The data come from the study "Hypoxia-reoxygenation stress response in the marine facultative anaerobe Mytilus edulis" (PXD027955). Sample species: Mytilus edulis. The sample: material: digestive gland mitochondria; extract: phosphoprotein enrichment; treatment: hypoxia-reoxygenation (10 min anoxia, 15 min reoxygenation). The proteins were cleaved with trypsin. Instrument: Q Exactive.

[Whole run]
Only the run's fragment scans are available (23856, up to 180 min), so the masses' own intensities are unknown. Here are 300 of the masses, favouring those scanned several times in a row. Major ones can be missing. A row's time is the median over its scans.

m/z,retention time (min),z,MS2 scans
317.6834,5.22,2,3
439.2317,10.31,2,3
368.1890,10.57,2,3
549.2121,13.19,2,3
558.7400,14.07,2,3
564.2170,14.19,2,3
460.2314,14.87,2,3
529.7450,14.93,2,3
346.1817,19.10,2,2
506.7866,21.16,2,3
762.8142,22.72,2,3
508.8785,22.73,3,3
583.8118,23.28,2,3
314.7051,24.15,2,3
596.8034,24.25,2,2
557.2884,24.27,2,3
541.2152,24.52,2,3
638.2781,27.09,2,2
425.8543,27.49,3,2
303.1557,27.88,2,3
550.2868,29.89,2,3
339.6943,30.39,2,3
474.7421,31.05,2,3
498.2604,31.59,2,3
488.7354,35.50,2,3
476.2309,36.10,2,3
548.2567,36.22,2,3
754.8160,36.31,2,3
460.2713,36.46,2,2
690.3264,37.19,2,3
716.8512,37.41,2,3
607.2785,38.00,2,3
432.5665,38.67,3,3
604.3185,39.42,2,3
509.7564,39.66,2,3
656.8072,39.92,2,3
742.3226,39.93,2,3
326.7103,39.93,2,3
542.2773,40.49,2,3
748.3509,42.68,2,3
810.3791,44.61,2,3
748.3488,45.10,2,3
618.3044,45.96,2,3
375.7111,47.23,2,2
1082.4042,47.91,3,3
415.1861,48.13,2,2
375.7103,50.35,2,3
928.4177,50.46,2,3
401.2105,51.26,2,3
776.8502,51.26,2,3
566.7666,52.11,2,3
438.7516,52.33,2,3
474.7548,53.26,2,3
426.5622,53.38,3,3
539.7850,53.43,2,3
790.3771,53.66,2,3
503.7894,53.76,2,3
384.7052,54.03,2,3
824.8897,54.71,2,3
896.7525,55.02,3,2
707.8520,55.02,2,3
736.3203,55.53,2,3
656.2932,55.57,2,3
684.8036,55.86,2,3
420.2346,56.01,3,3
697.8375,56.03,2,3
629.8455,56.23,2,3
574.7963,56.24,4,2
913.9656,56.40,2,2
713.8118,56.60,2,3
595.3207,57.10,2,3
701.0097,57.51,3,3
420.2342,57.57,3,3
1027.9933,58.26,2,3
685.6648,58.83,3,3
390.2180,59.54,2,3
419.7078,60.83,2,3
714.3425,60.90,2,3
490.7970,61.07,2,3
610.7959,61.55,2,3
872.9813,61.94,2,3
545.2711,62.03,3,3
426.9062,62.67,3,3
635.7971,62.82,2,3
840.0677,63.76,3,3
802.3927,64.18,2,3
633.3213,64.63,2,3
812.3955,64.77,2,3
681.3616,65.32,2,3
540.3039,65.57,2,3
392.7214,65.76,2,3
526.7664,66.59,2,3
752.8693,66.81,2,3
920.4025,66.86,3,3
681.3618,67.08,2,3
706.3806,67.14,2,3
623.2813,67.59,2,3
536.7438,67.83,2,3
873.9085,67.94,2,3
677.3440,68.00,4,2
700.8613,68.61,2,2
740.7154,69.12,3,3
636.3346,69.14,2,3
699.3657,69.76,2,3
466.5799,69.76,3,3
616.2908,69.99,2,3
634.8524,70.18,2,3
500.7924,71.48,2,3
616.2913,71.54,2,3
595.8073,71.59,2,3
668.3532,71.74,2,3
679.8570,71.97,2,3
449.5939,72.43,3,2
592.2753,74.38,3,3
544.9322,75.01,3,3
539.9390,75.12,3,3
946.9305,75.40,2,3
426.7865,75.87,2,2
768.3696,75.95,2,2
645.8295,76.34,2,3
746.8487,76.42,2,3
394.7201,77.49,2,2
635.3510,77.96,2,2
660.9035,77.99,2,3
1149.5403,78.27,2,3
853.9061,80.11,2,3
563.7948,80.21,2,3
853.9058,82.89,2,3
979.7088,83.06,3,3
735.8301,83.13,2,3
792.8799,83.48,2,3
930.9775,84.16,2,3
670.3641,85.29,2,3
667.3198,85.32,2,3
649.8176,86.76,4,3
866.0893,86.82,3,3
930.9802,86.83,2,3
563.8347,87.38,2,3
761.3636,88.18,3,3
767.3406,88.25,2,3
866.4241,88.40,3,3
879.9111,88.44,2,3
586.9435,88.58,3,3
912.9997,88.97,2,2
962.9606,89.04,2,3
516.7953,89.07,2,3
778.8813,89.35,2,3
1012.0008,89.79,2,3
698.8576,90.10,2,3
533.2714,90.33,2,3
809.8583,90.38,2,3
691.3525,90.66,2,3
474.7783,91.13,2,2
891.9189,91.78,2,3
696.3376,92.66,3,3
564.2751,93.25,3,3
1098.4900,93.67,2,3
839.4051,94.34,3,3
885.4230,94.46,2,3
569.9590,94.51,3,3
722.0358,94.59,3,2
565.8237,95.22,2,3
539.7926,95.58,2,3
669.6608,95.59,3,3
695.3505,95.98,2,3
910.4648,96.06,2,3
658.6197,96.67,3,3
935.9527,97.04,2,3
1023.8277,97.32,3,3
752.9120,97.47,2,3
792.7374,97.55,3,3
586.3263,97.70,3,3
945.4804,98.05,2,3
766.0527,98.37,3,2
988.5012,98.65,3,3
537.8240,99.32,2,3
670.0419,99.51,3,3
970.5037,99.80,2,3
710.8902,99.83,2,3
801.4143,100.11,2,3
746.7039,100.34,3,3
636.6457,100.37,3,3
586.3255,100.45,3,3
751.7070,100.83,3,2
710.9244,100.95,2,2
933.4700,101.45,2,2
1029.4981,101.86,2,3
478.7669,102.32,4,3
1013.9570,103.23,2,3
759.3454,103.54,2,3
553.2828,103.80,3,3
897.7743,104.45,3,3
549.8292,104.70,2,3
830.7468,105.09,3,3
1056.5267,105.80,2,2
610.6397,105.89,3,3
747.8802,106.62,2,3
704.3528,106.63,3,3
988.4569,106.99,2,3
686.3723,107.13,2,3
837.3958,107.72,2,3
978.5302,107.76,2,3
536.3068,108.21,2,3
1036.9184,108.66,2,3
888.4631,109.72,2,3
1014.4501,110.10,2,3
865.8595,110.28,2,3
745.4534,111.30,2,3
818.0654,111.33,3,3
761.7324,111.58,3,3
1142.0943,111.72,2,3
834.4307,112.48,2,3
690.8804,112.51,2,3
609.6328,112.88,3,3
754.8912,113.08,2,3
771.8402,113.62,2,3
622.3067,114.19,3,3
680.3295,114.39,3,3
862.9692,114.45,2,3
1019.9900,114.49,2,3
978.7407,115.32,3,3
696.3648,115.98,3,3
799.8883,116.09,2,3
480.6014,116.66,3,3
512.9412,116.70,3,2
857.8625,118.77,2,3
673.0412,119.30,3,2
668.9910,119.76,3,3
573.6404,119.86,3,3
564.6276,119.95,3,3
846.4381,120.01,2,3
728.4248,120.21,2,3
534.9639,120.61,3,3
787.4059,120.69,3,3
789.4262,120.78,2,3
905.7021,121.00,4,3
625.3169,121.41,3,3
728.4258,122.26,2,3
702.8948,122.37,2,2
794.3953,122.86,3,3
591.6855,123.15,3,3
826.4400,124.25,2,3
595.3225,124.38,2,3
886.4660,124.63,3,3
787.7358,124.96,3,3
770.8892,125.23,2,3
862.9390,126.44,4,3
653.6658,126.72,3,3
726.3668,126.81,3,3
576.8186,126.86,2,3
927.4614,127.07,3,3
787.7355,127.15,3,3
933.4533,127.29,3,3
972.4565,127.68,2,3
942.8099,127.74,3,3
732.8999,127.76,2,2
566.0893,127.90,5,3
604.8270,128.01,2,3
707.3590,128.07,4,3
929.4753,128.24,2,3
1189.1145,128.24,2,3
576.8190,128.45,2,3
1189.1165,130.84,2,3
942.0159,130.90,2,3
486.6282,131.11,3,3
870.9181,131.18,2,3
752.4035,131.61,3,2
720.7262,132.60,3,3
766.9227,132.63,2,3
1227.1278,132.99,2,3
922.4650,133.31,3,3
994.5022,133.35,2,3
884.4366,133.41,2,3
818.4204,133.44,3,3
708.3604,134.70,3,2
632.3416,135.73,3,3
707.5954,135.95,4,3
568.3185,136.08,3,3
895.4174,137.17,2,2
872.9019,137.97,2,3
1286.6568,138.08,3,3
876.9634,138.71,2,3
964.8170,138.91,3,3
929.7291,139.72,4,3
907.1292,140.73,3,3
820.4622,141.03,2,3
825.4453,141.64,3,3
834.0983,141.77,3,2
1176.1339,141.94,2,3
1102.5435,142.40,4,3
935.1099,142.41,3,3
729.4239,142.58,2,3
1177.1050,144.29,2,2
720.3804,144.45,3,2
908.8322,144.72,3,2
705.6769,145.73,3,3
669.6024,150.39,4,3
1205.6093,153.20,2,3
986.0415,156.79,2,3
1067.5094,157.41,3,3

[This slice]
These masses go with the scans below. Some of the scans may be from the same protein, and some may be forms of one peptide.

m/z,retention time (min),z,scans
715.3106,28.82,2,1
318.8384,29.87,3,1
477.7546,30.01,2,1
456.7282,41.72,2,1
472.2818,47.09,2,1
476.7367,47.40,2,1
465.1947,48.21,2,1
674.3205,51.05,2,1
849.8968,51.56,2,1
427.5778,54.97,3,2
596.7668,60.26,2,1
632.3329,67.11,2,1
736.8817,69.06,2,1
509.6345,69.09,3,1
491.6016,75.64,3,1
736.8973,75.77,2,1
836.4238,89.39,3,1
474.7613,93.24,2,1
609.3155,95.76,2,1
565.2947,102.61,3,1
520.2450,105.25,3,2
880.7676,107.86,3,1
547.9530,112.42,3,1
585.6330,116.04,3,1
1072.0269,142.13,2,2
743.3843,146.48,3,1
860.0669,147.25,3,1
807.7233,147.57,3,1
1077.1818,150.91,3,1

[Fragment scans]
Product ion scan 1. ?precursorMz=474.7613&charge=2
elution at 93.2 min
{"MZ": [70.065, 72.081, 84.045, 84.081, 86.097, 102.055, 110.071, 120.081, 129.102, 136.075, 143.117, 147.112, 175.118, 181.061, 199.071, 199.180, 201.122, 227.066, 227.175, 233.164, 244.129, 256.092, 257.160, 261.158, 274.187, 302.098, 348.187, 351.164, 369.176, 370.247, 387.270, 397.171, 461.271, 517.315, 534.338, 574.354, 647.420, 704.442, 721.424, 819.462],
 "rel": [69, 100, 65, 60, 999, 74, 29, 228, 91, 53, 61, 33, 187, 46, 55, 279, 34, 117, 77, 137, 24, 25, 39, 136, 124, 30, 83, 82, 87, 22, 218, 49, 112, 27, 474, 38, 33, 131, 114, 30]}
Annotated peaks: Imm-V 72.081 | Imm-E-18 84.045 | Imm-L/I 86.097 | a1 102.055 | Imm-F 120.081 | y1 175.118 | b2-18 227.066 | int LF-28 233.164 | y2-17 257.160 | int LF 261.158 | y2 274.187 | b3 302.098 | y3-17 370.247 | y3 387.270 | b4-18 397.171 | y4-17 517.315 | y4 534.338 | y5 647.420 | y6 704.442 | y7 819.462
Peptide matches:
#1 EDGLFLVR (prob. 0.99)

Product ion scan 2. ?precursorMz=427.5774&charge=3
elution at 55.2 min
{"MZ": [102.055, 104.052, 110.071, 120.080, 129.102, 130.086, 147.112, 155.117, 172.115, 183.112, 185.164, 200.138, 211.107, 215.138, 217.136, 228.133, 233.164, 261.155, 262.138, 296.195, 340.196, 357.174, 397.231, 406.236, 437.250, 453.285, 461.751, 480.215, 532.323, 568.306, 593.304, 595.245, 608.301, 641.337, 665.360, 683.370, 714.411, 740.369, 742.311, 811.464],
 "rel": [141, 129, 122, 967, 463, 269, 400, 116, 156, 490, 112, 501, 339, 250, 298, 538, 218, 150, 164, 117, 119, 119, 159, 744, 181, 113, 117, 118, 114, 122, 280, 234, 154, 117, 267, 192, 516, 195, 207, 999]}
Annotated peaks: Imm-E 102.055 | y1-18 129.102 | y1-17 130.086 | y1 147.112 | a2 200.138 | b2-17 211.107 | b2 228.133 | y2 262.138 | int PNK 340.196 | int NLE 357.174 | y7-18(2+) 397.231 | y7(2+) 406.236 | int PPNK 437.250 | y8-18(2+) 461.751 | int PNKID 568.306 | int PPNKID 665.360 | y6 714.411 | y7 811.464
Peptide matches:
#1 LNLEPPNKIDK (prob. 0.99)

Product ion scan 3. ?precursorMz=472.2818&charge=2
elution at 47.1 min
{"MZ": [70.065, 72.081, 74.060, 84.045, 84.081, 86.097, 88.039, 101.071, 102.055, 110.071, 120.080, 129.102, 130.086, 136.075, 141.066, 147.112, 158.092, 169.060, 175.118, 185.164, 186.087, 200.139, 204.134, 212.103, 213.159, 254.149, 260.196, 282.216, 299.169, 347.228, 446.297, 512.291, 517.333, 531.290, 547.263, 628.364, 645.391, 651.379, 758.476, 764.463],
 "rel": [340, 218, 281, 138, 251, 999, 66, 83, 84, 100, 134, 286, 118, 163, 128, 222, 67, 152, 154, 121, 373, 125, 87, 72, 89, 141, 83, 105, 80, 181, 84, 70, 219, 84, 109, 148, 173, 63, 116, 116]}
Annotated peaks: Imm-V 72.081 | Imm-Q-17 84.045 | Imm-K-17 84.081 | Imm-L/I 86.097 | Imm-Q 101.071 | y1-18 129.102 | y1-17 130.086 | y1 147.112 | a2 158.092 | b2-17 169.060 | b2 186.087 | y2 260.196 | b3 299.169 | y3 347.228 | y4 446.297 | y5 517.333 | y6-17 628.364 | y6 645.391 | y7 758.476
Peptide matches:
#1 ANIQAVSLK (prob. 0.99)

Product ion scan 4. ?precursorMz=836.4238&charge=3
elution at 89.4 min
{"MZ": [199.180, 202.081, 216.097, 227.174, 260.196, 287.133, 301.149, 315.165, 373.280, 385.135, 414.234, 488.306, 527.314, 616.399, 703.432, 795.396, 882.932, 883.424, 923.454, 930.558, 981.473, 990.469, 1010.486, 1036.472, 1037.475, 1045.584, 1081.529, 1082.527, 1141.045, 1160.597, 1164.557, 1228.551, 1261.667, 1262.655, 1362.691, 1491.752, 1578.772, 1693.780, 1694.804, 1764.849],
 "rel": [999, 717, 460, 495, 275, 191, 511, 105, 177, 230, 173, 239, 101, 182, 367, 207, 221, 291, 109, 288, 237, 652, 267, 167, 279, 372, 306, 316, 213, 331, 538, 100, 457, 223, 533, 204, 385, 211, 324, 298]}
Annotated peaks: a2 199.180 | int SN 202.081 | int SQ 216.097 | b2 227.174 | y2 260.196 | int SQA 287.133 | int SNV 301.149 | int LSN 315.165 | y3 373.280 | int LSNV 414.234 | y4 488.306 | b5 527.314 | y5 616.399 | y6 703.432 | y16(2+) 882.932 | y8 930.558 | y18-18(2+) 981.473 | y18(2+) 990.469 | y9 1045.584 | y10 1160.597 | b12-17 1228.551 | y11 1261.667 | y12 1362.691 | y13 1491.752 | y14 1578.772 | y15 1693.780 | y16 1764.849
Peptide matches:
#1 LLSNVSQADSETTDDNLSKDILK at M+1 (prob. 0.99)

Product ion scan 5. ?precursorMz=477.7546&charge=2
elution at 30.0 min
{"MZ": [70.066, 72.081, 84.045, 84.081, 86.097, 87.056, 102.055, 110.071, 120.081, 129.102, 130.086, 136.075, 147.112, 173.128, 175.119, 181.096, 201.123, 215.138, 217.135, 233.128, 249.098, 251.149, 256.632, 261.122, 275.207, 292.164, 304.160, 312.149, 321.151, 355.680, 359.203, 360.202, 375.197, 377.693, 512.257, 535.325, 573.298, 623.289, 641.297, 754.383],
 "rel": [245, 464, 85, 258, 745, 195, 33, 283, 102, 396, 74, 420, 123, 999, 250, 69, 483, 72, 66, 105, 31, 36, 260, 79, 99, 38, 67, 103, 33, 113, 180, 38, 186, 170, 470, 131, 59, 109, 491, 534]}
Annotated peaks: Imm-E-18 84.045 | Imm-L/I 86.097 | Imm-E 102.055 | Imm-H 110.071 | a2 173.128 | y1 175.119 | b2 201.123 | y4(2+) 256.632 | y2 304.160 | y5-18(2+) 312.149 | y5(2+) 321.151 | y3 375.197 | y6(2+) 377.693 | y4 512.257 | y5-18 623.289 | y5 641.297 | y6 754.383
Peptide matches:
#1 SLLEHAER (prob. 0.99)

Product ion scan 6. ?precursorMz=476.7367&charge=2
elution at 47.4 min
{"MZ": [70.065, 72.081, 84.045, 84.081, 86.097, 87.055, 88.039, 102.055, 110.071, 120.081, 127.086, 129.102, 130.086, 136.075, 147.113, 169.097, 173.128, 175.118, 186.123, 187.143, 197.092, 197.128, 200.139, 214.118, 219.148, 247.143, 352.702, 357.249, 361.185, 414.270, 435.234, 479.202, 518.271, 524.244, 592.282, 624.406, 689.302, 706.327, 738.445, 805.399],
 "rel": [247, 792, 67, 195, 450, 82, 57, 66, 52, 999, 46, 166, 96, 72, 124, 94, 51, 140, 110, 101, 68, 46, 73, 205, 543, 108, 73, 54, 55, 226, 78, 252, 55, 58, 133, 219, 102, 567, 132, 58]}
Annotated peaks: none
Peptide matches: no peptide assigned

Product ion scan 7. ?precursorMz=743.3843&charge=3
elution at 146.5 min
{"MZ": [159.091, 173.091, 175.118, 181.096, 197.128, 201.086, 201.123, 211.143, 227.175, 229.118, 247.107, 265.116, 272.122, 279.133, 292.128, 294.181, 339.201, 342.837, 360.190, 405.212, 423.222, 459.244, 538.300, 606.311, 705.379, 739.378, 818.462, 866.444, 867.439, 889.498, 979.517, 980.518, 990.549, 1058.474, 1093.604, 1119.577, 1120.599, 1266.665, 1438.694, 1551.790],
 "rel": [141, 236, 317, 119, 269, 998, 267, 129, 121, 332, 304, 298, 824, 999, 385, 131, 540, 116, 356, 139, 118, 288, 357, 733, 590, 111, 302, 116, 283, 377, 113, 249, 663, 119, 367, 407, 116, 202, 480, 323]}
Annotated peaks: a2 173.091 | y1 175.118 | b2 201.086 | b3 272.122 | int YQ 292.128 | int LYQ 405.212 | y3 459.244 | y4 606.311 | y5 705.379 | y6 818.462 | y7 889.498 | y8 990.549 | y10 1266.665 | y12 1438.694 | y13 1551.790
Peptide matches:
#1 AEALYQLGDFETALVFFHR at M+1 (prob. 0.90)

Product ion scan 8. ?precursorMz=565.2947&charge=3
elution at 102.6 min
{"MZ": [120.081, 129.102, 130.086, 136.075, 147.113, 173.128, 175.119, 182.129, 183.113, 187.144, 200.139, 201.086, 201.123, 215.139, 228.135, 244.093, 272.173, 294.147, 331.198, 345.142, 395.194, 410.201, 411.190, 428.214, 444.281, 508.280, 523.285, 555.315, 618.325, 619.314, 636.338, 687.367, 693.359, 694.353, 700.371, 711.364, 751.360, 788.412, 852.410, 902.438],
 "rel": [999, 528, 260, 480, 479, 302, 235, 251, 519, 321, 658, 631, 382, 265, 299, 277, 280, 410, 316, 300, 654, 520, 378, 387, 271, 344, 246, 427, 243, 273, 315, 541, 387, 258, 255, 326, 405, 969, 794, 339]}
Annotated peaks: y1-18 129.102 | y1-17 130.086 | y1 147.113 | int SI-28 173.128 | int SI-18 183.113 | int LT-28 187.144 | a2 200.139 | int AE 201.086 | int SI 201.123 | int LT 215.139 | b2 228.135 | int DQ 244.093 | y2 294.147 | y3-64 331.198 | int TDQ 345.142 | y3 395.194 | b4-18 410.201 | b4-17 411.190 | b4 428.214 | y4-64 444.281 | y4 508.280 | b5-18 523.285 | y5-18 618.325 | y5-17 619.314 | y5 636.338 | y6-64 687.367 | b7-18 711.364 | y6 751.360 | y7-64 788.412 | y7 852.410
Peptide matches:
#1 QVAELTSITDQLTM(+15.99)K (prob. 0.99)

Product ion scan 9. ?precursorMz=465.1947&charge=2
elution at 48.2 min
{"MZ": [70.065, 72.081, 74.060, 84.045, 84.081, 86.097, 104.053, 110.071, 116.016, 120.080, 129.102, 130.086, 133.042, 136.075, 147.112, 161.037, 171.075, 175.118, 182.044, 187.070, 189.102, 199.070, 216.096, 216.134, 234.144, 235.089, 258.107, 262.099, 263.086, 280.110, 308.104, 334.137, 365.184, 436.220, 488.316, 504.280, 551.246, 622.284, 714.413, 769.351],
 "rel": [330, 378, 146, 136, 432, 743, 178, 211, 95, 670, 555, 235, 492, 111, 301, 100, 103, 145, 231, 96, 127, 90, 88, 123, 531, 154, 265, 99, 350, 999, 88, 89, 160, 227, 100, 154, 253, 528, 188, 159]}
Annotated peaks: Imm-K-17 84.081 | Imm-M 104.053 | Imm-F 120.080 | y1-18 129.102 | y1-17 130.086 | a1 133.042 | y1 147.112 | int AD 187.070 | y2-18 216.134 | y2 234.144 | int ADA 258.107 | a2 280.110 | b2 308.104 | int FAD 334.137 | y3 365.184 | y4 436.220 | y5 551.246 | y6 622.284 | y7 769.351
Peptide matches:
#1 C(+57.02)FADAMSK (prob. 0.99)

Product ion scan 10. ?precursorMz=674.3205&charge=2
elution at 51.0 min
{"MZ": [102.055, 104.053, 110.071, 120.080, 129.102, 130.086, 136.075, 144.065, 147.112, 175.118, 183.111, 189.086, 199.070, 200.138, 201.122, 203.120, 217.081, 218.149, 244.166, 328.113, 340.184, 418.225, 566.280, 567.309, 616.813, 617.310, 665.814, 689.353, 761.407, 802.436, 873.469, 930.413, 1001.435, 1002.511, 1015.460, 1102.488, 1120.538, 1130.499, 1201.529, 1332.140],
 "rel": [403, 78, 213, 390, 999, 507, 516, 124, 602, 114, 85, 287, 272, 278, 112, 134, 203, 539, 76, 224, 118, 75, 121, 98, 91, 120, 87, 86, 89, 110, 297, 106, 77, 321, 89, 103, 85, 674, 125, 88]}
Annotated peaks: Imm-E 102.055 | y1-18 129.102 | y1-17 130.086 | y1 147.112 | a2 189.086 | b2-18 199.070 | y2-18 200.138 | y2-17 201.122 | b2 217.081 | y2 218.149 | b3-18 328.113 | y4 418.225 | y10(2+) 566.280 | y11(2+) 616.813 | y11(2+) 13C 617.310 | precursor-17(2+) 665.814 | y6 689.353 | y7 802.436 | y8 873.469 | b8 930.413 | b9 1001.435 | y9 1002.511 | a10 1102.488 | b10 1130.499 | b11 1201.529
Peptide matches:
#1 DTEEALRDAEAK (prob. 0.99)

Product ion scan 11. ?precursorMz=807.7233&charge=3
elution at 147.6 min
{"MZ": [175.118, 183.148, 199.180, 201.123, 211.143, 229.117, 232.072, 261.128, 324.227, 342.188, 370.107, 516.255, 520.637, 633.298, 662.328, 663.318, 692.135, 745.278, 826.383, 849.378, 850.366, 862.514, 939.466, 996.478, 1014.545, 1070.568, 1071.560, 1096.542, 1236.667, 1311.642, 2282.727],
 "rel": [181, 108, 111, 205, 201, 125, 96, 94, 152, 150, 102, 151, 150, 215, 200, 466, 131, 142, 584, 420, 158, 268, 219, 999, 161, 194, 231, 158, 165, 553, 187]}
Annotated peaks: none
Peptide matches: not identified

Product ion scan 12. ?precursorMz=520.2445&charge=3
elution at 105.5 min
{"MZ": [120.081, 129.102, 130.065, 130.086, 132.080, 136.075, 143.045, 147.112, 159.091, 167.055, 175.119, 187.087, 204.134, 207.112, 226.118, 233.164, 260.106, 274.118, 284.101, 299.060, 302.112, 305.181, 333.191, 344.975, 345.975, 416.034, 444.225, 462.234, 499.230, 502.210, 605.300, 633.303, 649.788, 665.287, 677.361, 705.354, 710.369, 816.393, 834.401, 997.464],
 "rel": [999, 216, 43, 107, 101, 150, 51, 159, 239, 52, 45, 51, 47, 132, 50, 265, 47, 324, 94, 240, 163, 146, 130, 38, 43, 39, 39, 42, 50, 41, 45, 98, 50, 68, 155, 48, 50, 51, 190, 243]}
Annotated peaks: Imm-F 120.081 | y1-18 129.102 | y1-17 130.086 | Imm-Y 136.075 | y1 147.112 | Imm-W 159.091 | a2 233.164 | int DW-28 274.118 | int DW 302.112 | y2 333.191 | y3-18 444.225 | y3 462.234 | y7(2+) 499.230 | int EDKE 502.210 | y9(2+) 649.788 | y5 705.354 | y6-18 816.393 | y6 834.401 | y7 997.464
Peptide matches:
#1 FLDWYEDKEWK (prob. 0.99)

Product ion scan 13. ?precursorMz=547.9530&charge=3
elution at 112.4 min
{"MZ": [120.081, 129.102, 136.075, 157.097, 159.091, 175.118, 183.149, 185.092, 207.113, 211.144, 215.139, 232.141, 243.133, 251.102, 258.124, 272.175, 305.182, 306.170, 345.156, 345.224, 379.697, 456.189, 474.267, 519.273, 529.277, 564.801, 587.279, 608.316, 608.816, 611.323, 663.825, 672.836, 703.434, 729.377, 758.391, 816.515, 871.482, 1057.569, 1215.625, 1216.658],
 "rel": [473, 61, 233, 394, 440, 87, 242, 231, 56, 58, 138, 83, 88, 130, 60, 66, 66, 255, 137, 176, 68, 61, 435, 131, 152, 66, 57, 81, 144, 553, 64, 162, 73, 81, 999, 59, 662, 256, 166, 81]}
Annotated peaks: Imm-F 120.081 | a2 157.097 | Imm-W 159.091 | y1 175.118 | int PL-28 183.149 | b2 185.092 | int PL 211.144 | int LE-28 215.139 | y2 232.141 | int LE 243.133 | int AW 258.124 | y5(2+) 306.170 | int SAW 345.156 | y3 345.224 | y6(2+) 379.697 | y4 474.267 | y8(2+) 529.277 | y9(2+) 564.801 | y10(2+) 608.316 | y5 611.323 | y11-18(2+) 663.825 | y11(2+) 672.836 | y12(2+) 729.377 | y6 758.391 | y7 871.482 | y8 1057.569 | y10 1215.625
Peptide matches:
#1 SPLESAWLFHEIGR (prob. 0.99)

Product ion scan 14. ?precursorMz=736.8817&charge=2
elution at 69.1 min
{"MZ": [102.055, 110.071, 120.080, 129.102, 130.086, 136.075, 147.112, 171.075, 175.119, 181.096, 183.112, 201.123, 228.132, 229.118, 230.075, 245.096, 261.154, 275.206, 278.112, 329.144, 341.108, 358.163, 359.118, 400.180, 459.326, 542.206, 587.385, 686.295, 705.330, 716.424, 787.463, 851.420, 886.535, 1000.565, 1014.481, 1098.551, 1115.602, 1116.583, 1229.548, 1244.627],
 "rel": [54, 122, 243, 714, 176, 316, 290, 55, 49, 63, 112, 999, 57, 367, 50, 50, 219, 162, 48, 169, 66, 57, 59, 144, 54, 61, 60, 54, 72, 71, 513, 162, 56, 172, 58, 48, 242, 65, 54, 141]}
Annotated peaks: Imm-E 102.055 | y1-18 129.102 | y1-17 130.086 | y1 147.112 | a2 201.123 | b2 229.118 | int DN 230.075 | y2 275.206 | int DNV 329.144 | int EDN-18 341.108 | b3 358.163 | int EDN 359.118 | int DNVA 400.180 | y4 459.326 | y5 587.385 | b6 686.295 | y6 716.424 | y7 787.463 | y8 886.535 | y9 1000.565 | y10 1115.602 | y11 1244.627
Peptide matches:
#1 DLEDNVAEQAIKK (prob. 0.99)

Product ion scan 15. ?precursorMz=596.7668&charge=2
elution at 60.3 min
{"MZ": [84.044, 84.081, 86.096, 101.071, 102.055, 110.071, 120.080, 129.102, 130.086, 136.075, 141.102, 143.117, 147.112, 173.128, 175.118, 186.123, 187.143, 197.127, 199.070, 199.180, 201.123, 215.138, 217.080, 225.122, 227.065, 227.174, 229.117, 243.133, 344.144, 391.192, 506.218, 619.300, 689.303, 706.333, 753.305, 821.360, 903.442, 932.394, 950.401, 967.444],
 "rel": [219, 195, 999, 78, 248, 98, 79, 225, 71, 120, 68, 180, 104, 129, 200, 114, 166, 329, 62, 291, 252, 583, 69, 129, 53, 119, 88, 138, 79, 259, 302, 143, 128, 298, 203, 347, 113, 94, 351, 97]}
Annotated peaks: Imm-E-18 84.044 | Imm-L/I 86.096 | a1 102.055 | int SL-28 173.128 | y1 175.118 | int SE-18 199.070 | int SL 201.123 | a2 215.138 | int SE 217.080 | b2-18 225.122 | int LD 229.117 | b2 243.133 | y3 391.192 | y4 506.218 | y5 619.300 | y6-17 689.303 | y6 706.333 | y7 821.360 | y8-18 932.394 | y8 950.401
Peptide matches:
#1 ELEDSLDSER (prob. 0.90)

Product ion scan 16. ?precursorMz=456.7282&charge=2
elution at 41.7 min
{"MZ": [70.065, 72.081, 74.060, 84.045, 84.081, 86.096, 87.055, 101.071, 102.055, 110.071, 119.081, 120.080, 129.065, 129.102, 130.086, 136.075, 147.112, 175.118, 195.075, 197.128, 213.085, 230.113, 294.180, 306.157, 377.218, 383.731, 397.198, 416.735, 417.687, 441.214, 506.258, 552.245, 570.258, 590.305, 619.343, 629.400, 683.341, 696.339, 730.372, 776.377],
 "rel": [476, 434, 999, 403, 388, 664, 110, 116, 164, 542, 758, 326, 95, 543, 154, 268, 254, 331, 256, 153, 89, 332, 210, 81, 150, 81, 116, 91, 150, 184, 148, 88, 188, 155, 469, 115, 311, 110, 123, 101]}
Annotated peaks: a1 74.060 | Imm-E-18 84.045 | Imm-K-17 84.081 | Imm-L/I 86.096 | Imm-Q 101.071 | Imm-E 102.055 | Imm-F 120.080 | y1-18 129.102 | y1-17 130.086 | y1 147.112 | b2-17 213.085 | b2 230.113 | y2 294.180 | y3-64 377.218 | y6-18(2+) 397.198 | y3 441.214 | y4-64 506.258 | y4-18 552.245 | y4 570.258 | y5-64 619.343 | y5 683.341
Peptide matches:
#1 TQLEM(+15.99)FK (prob. 0.99)

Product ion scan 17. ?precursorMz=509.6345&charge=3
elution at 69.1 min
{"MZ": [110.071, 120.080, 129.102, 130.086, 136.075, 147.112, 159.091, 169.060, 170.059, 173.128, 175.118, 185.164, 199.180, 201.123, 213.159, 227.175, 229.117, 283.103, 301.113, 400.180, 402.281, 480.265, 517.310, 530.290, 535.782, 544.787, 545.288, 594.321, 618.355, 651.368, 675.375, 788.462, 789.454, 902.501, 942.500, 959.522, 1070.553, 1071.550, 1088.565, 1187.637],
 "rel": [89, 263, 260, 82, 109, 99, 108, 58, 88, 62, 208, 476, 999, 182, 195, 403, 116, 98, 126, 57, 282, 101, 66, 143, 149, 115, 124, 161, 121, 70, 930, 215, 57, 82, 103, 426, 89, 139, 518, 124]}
Annotated peaks: y1 175.118 | int IV-28 185.164 | a2 199.180 | int VE-28 201.123 | int IV 213.159 | b2 227.175 | int VE 229.117 | int EGN-18 283.103 | int EGN 301.113 | int VEGN 400.180 | y3 402.281 | y9(2+) 480.265 | y4 517.310 | y10-18(2+) 535.782 | y10(2+) 544.787 | y10(2+) 13C 545.288 | y11(2+) 594.321 | y5 618.355 | y6 675.375 | y7 788.462 | y8 902.501 | y9-17 942.500 | y9 959.522 | y10-18 1070.553 | y10 1088.565 | y11 1187.637
Peptide matches:
#1 IIIVEGNIGTDKVR (prob. 0.99)

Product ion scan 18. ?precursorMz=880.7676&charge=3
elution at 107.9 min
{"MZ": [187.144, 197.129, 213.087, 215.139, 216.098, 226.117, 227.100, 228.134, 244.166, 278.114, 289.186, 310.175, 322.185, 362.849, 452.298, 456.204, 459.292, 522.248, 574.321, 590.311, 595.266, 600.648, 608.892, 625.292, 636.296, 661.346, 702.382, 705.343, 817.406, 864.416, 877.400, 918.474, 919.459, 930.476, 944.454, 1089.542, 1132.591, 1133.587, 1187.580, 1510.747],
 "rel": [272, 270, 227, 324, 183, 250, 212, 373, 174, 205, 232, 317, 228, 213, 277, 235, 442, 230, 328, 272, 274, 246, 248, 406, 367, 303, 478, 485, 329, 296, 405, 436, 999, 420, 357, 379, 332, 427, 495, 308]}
Annotated peaks: a2 187.144 | b2-18 197.129 | b2 215.139 | y5 459.292 | y6 574.321 | y8 702.382 | y9 817.406 | y10 930.476 | b8-17 944.454 | b9 1089.542 | y12 1187.580
Peptide matches:
#1 LTQENFDLQHQVQELDGAN(+0.98)AGLAK (prob. 0.90)

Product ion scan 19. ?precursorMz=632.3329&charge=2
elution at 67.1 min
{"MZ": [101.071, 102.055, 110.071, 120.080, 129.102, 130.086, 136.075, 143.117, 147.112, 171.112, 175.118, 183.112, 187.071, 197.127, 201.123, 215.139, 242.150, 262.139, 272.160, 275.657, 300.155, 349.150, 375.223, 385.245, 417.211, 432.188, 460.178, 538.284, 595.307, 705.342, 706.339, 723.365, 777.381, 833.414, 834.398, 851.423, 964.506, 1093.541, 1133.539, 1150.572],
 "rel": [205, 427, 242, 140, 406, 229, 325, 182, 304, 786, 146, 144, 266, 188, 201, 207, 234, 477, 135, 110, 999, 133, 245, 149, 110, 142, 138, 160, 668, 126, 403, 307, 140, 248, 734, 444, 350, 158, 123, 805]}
Annotated peaks: Imm-Q 101.071 | Imm-E 102.055 | y1-18 129.102 | y1-17 130.086 | Imm-Y 136.075 | a2 143.117 | y1 147.112 | b2 171.112 | int GE 187.071 | int IQ 242.150 | y2 262.139 | a3 272.160 | b3 300.155 | int QGY 349.150 | y3 375.223 | y7-18(2+) 417.211 | y4 538.284 | y5 595.307 | y6-17 706.339 | y6 723.365 | y7-18 833.414 | y7-17 834.398 | y7 851.423 | y8 964.506 | y9 1093.541 | y10-17 1133.539 | y10 1150.572
Peptide matches:
#1 IGEIQQGYLDK (prob. 0.99)

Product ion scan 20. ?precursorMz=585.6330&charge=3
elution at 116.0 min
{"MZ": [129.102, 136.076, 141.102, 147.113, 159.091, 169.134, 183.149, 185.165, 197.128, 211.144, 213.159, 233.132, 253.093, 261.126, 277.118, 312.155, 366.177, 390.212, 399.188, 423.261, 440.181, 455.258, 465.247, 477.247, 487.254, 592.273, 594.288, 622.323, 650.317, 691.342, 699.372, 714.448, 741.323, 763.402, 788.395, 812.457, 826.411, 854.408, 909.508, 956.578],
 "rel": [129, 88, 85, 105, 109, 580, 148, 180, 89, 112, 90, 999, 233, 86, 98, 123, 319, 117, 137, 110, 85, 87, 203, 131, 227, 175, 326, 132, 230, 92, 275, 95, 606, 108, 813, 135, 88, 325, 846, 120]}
Annotated peaks: y1-18 129.102 | y1 147.113 | Imm-W 159.091 | b2 253.093 | int PVD 312.155 | b3 366.177 | y3 390.212 | int PVDS 399.188 | b4 465.247 | y4 477.247 | y5 592.273 | b5 594.288 | y6 691.342 | b6 741.323 | y7 788.395 | a7 826.411 | b7 854.408
Peptide matches:
#1 DHLVEM(+15.99)LLPVDSWGK (prob. 0.99)

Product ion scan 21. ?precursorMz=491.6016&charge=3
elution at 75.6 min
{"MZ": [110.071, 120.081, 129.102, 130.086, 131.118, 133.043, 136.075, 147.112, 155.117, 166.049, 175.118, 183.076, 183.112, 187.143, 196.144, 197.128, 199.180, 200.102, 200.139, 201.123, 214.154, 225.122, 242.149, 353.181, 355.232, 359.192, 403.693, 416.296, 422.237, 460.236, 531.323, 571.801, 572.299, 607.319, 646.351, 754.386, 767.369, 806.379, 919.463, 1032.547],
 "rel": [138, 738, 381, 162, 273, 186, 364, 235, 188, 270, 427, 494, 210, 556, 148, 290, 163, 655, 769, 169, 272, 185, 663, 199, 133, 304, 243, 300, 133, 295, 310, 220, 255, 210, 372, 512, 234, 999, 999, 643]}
Annotated peaks: Imm-C(cam) 133.043 | y1 175.118 | b2-17 183.076 | b2 200.102 | y3-17(2+) 200.139 | int QL-28 214.154 | int QL 242.149 | int LQI 355.232 | y6(2+) 403.693 | y3 416.296 | y7(2+) 460.236 | y4 531.323 | y9-18(2+) 571.801 | y9-17(2+) 572.299 | y5 646.351 | y6 806.379 | y7 919.463 | y8 1032.547
Peptide matches:
#1 AQLQILC(+57.02)DDLKR (prob. 0.99)

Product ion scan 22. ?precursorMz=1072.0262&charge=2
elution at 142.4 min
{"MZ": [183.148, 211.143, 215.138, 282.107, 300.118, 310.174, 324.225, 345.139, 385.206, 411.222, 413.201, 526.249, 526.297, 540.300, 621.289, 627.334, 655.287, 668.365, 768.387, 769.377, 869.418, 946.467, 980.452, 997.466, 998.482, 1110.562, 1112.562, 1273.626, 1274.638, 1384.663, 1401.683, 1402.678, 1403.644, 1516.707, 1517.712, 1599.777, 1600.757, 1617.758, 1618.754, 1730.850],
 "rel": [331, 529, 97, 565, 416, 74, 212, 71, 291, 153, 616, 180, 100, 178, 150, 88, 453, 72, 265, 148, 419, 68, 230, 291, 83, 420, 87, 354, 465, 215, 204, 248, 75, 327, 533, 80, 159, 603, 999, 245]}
Annotated peaks: int PL-28 183.148 | int PL 211.143 | int LT 215.138 | b3-18 282.107 | b3 300.118 | y2 310.174 | int PLL 324.225 | int TDQ 345.139 | a4 385.206 | y3 411.222 | b4 413.201 | y4 526.249 | int PLLTD 540.300 | b6 627.334 | y5 655.287 | y7 869.418 | y8-17 980.452 | y9 1110.562 | y10 1273.626 | y10 13C 1274.638 | y11-17 1384.663 | y11 1401.683 | y11 13C 1402.678 | y12 1516.707 | y12 13C 1517.712 | b14-18 1599.777 | b14-17 1600.757 | y13 1617.758 | y13 13C 1618.754 | y14 1730.850
Peptide matches:
#1 DSPLLTDQYLQTIEDTYK (prob. 0.99)

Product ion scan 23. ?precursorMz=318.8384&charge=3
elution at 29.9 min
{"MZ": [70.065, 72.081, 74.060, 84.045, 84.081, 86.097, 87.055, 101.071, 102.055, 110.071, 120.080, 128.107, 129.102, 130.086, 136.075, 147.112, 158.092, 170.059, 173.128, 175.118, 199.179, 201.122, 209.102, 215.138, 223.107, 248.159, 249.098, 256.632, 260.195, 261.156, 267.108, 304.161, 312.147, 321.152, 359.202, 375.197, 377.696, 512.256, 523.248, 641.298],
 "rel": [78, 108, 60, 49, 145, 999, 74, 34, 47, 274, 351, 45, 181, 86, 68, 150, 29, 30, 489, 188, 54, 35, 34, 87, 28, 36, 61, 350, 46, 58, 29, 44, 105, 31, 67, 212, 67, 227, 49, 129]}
The same neutral mass as scan 5, in a different charge state and at about the same time. Recurring here: scan 5's y1, y2, y3, y4, y4(2+), y5, y5(2+) and y6(2+).
Annotated peaks: Imm-E-18 84.045 | Imm-L/I 86.097 | Imm-E 102.055 | Imm-H 110.071 | y1-17 158.092 | a2 173.128 | y1 175.118 | b2 201.122 | int HA 209.102 | int EH-18 249.098 | y4(2+) 256.632 | int EH 267.108 | y2 304.161 | y5-18(2+) 312.147 | y5(2+) 321.152 | y3 375.197 | y6(2+) 377.696 | y4 512.256 | y5 641.298
Peptide matches:
#1 SLLEHAER (prob. 0.99)

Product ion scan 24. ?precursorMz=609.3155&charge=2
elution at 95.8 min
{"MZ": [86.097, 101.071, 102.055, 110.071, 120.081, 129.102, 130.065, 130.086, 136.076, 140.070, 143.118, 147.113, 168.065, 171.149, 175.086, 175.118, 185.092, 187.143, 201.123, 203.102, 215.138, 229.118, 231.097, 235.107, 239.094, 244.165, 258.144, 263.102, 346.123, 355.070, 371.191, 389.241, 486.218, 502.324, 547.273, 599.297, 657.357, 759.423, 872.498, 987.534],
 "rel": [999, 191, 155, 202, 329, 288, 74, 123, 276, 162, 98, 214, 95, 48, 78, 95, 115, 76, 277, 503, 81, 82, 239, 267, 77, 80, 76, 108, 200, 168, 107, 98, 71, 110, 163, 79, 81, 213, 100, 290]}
Annotated peaks: Imm-L/I 86.097 | Imm-Q 101.071 | Imm-E 102.055 | y1-18 129.102 | y1-17 130.086 | y1 147.113 | int DI-28 201.123 | a2 203.102 | int DI 229.118 | b2 231.097 | y2-18 258.144 | b3 346.123 | int IEQ 371.191 | y3 389.241 | int DIEQ 486.218 | y4 502.324 | y6 759.423 | y7 872.498 | y8 987.534
Peptide matches:
#1 TEDIEQLLEK (prob. 0.99)

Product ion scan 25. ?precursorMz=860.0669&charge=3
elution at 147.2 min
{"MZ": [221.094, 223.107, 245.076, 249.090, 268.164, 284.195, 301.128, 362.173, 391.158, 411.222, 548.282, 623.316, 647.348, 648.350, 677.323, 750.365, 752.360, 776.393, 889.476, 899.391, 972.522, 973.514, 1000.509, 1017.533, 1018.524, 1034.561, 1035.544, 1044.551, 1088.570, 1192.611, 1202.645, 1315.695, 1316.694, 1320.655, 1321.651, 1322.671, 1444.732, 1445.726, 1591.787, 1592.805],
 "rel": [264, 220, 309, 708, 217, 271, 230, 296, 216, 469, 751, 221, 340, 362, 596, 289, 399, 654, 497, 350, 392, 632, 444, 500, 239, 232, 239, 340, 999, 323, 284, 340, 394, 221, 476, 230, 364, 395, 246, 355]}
Annotated peaks: a2 221.094 | int DE 245.076 | b2 249.090 | int HY 301.128 | b3 362.173 | int FEN 391.158 | y3 411.222 | y4 548.282 | y5 677.323 | y6 776.393 | y7 889.476 | y8-17 1000.509 | y8 1017.533 | y9 1088.570 | y11 1315.695 | y11 13C 1316.694 | y12 1444.732 | y12 13C 1445.726
Peptide matches:
#1 M(+15.99)TIDEESYFENLAQLVEHYTK at M+2 (prob. 0.95)
#2 M(+15.99)TIDEESYFEN(+0.98)LAQLVEHYTK at M+1 (prob. 0.05)

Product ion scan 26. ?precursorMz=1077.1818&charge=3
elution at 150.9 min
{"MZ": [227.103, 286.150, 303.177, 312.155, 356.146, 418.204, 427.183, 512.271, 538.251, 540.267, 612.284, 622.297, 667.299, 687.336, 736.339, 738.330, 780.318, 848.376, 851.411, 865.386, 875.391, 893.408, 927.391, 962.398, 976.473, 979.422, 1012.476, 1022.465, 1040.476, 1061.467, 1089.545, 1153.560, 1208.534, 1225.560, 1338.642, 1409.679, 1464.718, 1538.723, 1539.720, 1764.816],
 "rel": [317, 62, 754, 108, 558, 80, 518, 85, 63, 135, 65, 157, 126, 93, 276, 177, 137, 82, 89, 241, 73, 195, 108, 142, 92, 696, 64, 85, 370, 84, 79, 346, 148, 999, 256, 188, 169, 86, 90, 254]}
Annotated peaks: int PE 227.103 | y2-17 286.150 | y2 303.177 | int PDV 312.155 | int PEE 356.146 | y3 418.204 | int PEEA 427.183 | int PDVPE 538.251 | int PEEAI 540.267 | y5 622.297 | int PEEAIF 687.336 | y6 736.339 | b7 780.318 | y7 865.386 | b8-18 875.391 | b8 893.408 | y8-17 962.398 | b9-64 976.473 | y8 979.422 | a9 1012.476 | b9-18 1022.465 | b9 1040.476 | y9-17 1061.467 | b10 1153.560 | y10-17 1208.534 | y10 1225.560 | y11 1338.642 | y12 1409.679 | b13 1464.718 | y13 1538.723 | y13 13C 1539.720 | y15 1764.816
Peptide matches:
#1 IADEFGM(+15.99)LFLPDVPEEAIFVNENGFDQR at M+1 (prob. 0.99)

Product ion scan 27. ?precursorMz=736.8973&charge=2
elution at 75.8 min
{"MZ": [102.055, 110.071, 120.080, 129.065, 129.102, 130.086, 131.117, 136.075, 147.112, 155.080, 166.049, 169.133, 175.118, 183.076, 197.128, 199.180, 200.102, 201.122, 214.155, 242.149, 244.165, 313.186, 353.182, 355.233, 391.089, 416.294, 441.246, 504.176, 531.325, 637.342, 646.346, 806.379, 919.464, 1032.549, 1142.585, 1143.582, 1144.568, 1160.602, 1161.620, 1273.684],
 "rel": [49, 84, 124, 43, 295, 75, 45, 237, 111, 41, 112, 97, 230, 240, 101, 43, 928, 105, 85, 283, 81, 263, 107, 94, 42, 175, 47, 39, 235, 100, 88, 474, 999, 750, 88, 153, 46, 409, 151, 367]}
The same neutral mass as scan 21, at another charge and at about the same time. The peaks in common include that scan's b2, y1, y3, y4, y5, y6, y7 and y8.
Annotated peaks: y1 175.118 | b2-17 183.076 | b2 200.102 | int QL-28 214.155 | int QL 242.149 | b3 313.186 | int LQI 355.233 | int C(+57.02)DD 391.089 | y3 416.294 | b4 441.246 | int LC(+57.02)DD 504.176 | y4 531.325 | y10(2+) 637.342 | y5 646.346 | y6 806.379 | y7 919.464 | y8 1032.549 | y9-18 1142.585 | y9-17 1143.582 | y9 1160.602 | y10 1273.684
Peptide matches:
#1 AQLQILC(+57.02)DDLKR (prob. 0.99)

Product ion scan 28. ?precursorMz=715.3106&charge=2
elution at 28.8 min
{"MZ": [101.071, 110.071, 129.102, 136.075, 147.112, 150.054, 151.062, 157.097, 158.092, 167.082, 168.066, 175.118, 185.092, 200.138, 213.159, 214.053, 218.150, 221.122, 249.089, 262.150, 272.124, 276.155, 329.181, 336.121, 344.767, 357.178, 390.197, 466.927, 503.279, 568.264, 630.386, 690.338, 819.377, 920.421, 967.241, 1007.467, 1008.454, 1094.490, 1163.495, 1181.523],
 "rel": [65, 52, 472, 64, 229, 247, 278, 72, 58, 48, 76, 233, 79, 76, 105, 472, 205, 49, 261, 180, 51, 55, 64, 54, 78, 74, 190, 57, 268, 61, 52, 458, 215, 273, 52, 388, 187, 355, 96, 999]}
Annotated peaks: y1-17 158.092 | y1 175.118 | b2-64 185.092 | b2 249.089 | y2 262.150 | b3-64 272.124 | b3 336.121 | y6 690.338 | y7 819.377 | y8 920.421 | y9 1007.467 | y10 1094.490 | y11 1181.523
Peptide matches:
#1 TM(+15.99)SSSTEGELESR (prob. 0.99)

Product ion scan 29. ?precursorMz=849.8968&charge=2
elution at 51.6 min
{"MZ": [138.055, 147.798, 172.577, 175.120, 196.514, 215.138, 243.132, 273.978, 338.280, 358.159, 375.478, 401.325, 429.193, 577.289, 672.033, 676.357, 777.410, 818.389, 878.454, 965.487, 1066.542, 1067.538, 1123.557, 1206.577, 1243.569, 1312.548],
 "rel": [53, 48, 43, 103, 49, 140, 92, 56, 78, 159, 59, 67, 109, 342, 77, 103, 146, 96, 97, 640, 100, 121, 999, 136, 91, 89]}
Annotated peaks: y1 175.120 | a2 215.138 | b2 243.132 | b3 358.159 | b4 429.193 | y5 577.289 | y6 676.357 | y7 777.410 | y8 878.454 | y9 965.487 | y10 1066.542 | y10 13C 1067.538 | y11 1123.557
Peptide matches:
#1 LEDAM(+15.99)GTSTTVSEVSR (prob. 0.99)

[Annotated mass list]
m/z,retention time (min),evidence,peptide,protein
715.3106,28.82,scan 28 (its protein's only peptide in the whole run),TM(+15.99)SSSTEGELESR,Golgin subfamily A member 5 (A0A8S3Q686) (rests on one peptide)
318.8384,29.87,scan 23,SLLEHAER,Paramyosin (A0A8S3RM96)
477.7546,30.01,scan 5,SLLEHAER,Paramyosin (A0A8S3RM96)
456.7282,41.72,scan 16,TQLEM(+15.99)FK,NDUFA10 (A0A8S3PP27)
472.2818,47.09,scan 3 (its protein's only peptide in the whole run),ANIQAVSLK,CHMP2A (A0A8S3UVS7) (rests on one peptide)
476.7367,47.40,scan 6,unknown,-
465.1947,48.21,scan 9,C(+57.02)FADAMSK,NDUFA10 (A0A8S3PP27)
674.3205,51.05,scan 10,DTEEALRDAEAK,Paramyosin (A0A8S3RM96)
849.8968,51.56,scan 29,LEDAM(+15.99)GTSTTVSEVSR,Paramyosin (A0A8S3RM96)
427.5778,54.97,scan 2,LNLEPPNKIDK,NDUFA10 (A0A8S3PP27)
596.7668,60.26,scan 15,ELEDSLDSER,Paramyosin (A0A8S3RM96)
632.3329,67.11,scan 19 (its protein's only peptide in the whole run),IGEIQQGYLDK,"Protein RER1C,Protein RER1,Protein RER1 homolog,Protein RER1D,Protein rer1,Protein RER1B,Protein RER1A (A0A8S3V7N6) (rests on one peptide)"
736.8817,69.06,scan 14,DLEDNVAEQAIKK,Outer dynein arm-docking complex subunit 4 (A0A8S3RVX5)
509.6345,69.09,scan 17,IIIVEGNIGTDKVR,NDUFA10 (A0A8S3PP27)
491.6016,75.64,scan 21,AQLQILC(+57.02)DDLKR,Paramyosin (A0A8S3RM96)
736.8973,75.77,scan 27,AQLQILC(+57.02)DDLKR,Paramyosin (A0A8S3RM96)
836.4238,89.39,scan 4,LLSNVSQADSETTDDNLSKDILK at M+1,SLC16A10 (A0A8S3QAX6)
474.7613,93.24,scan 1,EDGLFLVR,Tyrosine-protein kinase (A0A8S3PZU0)
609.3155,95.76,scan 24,TEDIEQLLEK,SLC16A10 (A0A8S3QAX6)
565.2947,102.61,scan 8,QVAELTSITDQLTM(+15.99)K,Paramyosin (A0A8S3RM96)
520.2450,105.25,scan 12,FLDWYEDKEWK,NDUFA10 (A0A8S3PP27)
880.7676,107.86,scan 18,LTQENFDLQHQVQELDGAN(+0.98)AGLAK,Paramyosin (A0A8S3RM96)
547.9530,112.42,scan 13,SPLESAWLFHEIGR,Outer dynein arm-docking complex subunit 4 (A0A8S3RVX5)
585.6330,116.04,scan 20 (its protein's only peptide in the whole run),DHLVEM(+15.99)LLPVDSWGK,IgGFc-binding protein N-terminal domain-containing protein (A0A8S3PQQ0) (rests on one peptide)
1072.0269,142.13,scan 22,DSPLLTDQYLQTIEDTYK,NDUFA10 (A0A8S3PP27)
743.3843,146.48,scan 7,AEALYQLGDFETALVFFHR at M+1,Outer dynein arm-docking complex subunit 4 (A0A8S3RVX5)
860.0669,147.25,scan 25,M(+15.99)TIDEESYFENLAQLVEHYTK at M+2,Tyrosine-protein kinase (A0A8S3PZU0)
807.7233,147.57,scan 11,unknown,-
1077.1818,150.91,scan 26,IADEFGM(+15.99)LFLPDVPEEAIFVNENGFDQR at M+1,NDUFA10 (A0A8S3PP27)

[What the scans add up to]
- Scans 1 and 25: 2 peptides of Tyrosine-protein kinase (MEDL_5150, A0A8S3PZU0). These scans cover residues 99-106 and 137-157 of its 445 residues.
- Scans 2, 9, 12, 16, 17, 22 and 26: 7 peptides of NDUFA10 (MEDL_625, A0A8S3PP27). These scans cover residues 82-95, 100-127, 159-165, 196-203, 255-272, 306-316 and 319-329 of its 336 residues.
- Scans 4 and 24: 2 peptides of SLC16A10 (MEDL_6964, A0A8S3QAX6). These scans cover residues 613-622 and 655-677 of its 684 residues.
- Scans 5, 8, 10, 15, 18, 21, 23, 27 and 29: 7 peptides of Paramyosin (MEDL_24660, A0A8S3RM96). These scans cover residues 43-52, 76-91, 206-229, 232-243, 472-483, 617-624 and 787-801 of its 869 residues.
- Scans 7, 13 and 14: 3 peptides of Outer dynein arm-docking complex subunit 4 (MEDL_26911, A0A8S3RVX5). These scans cover residues 91-109, 437-450 and 514-526 of its 798 residues.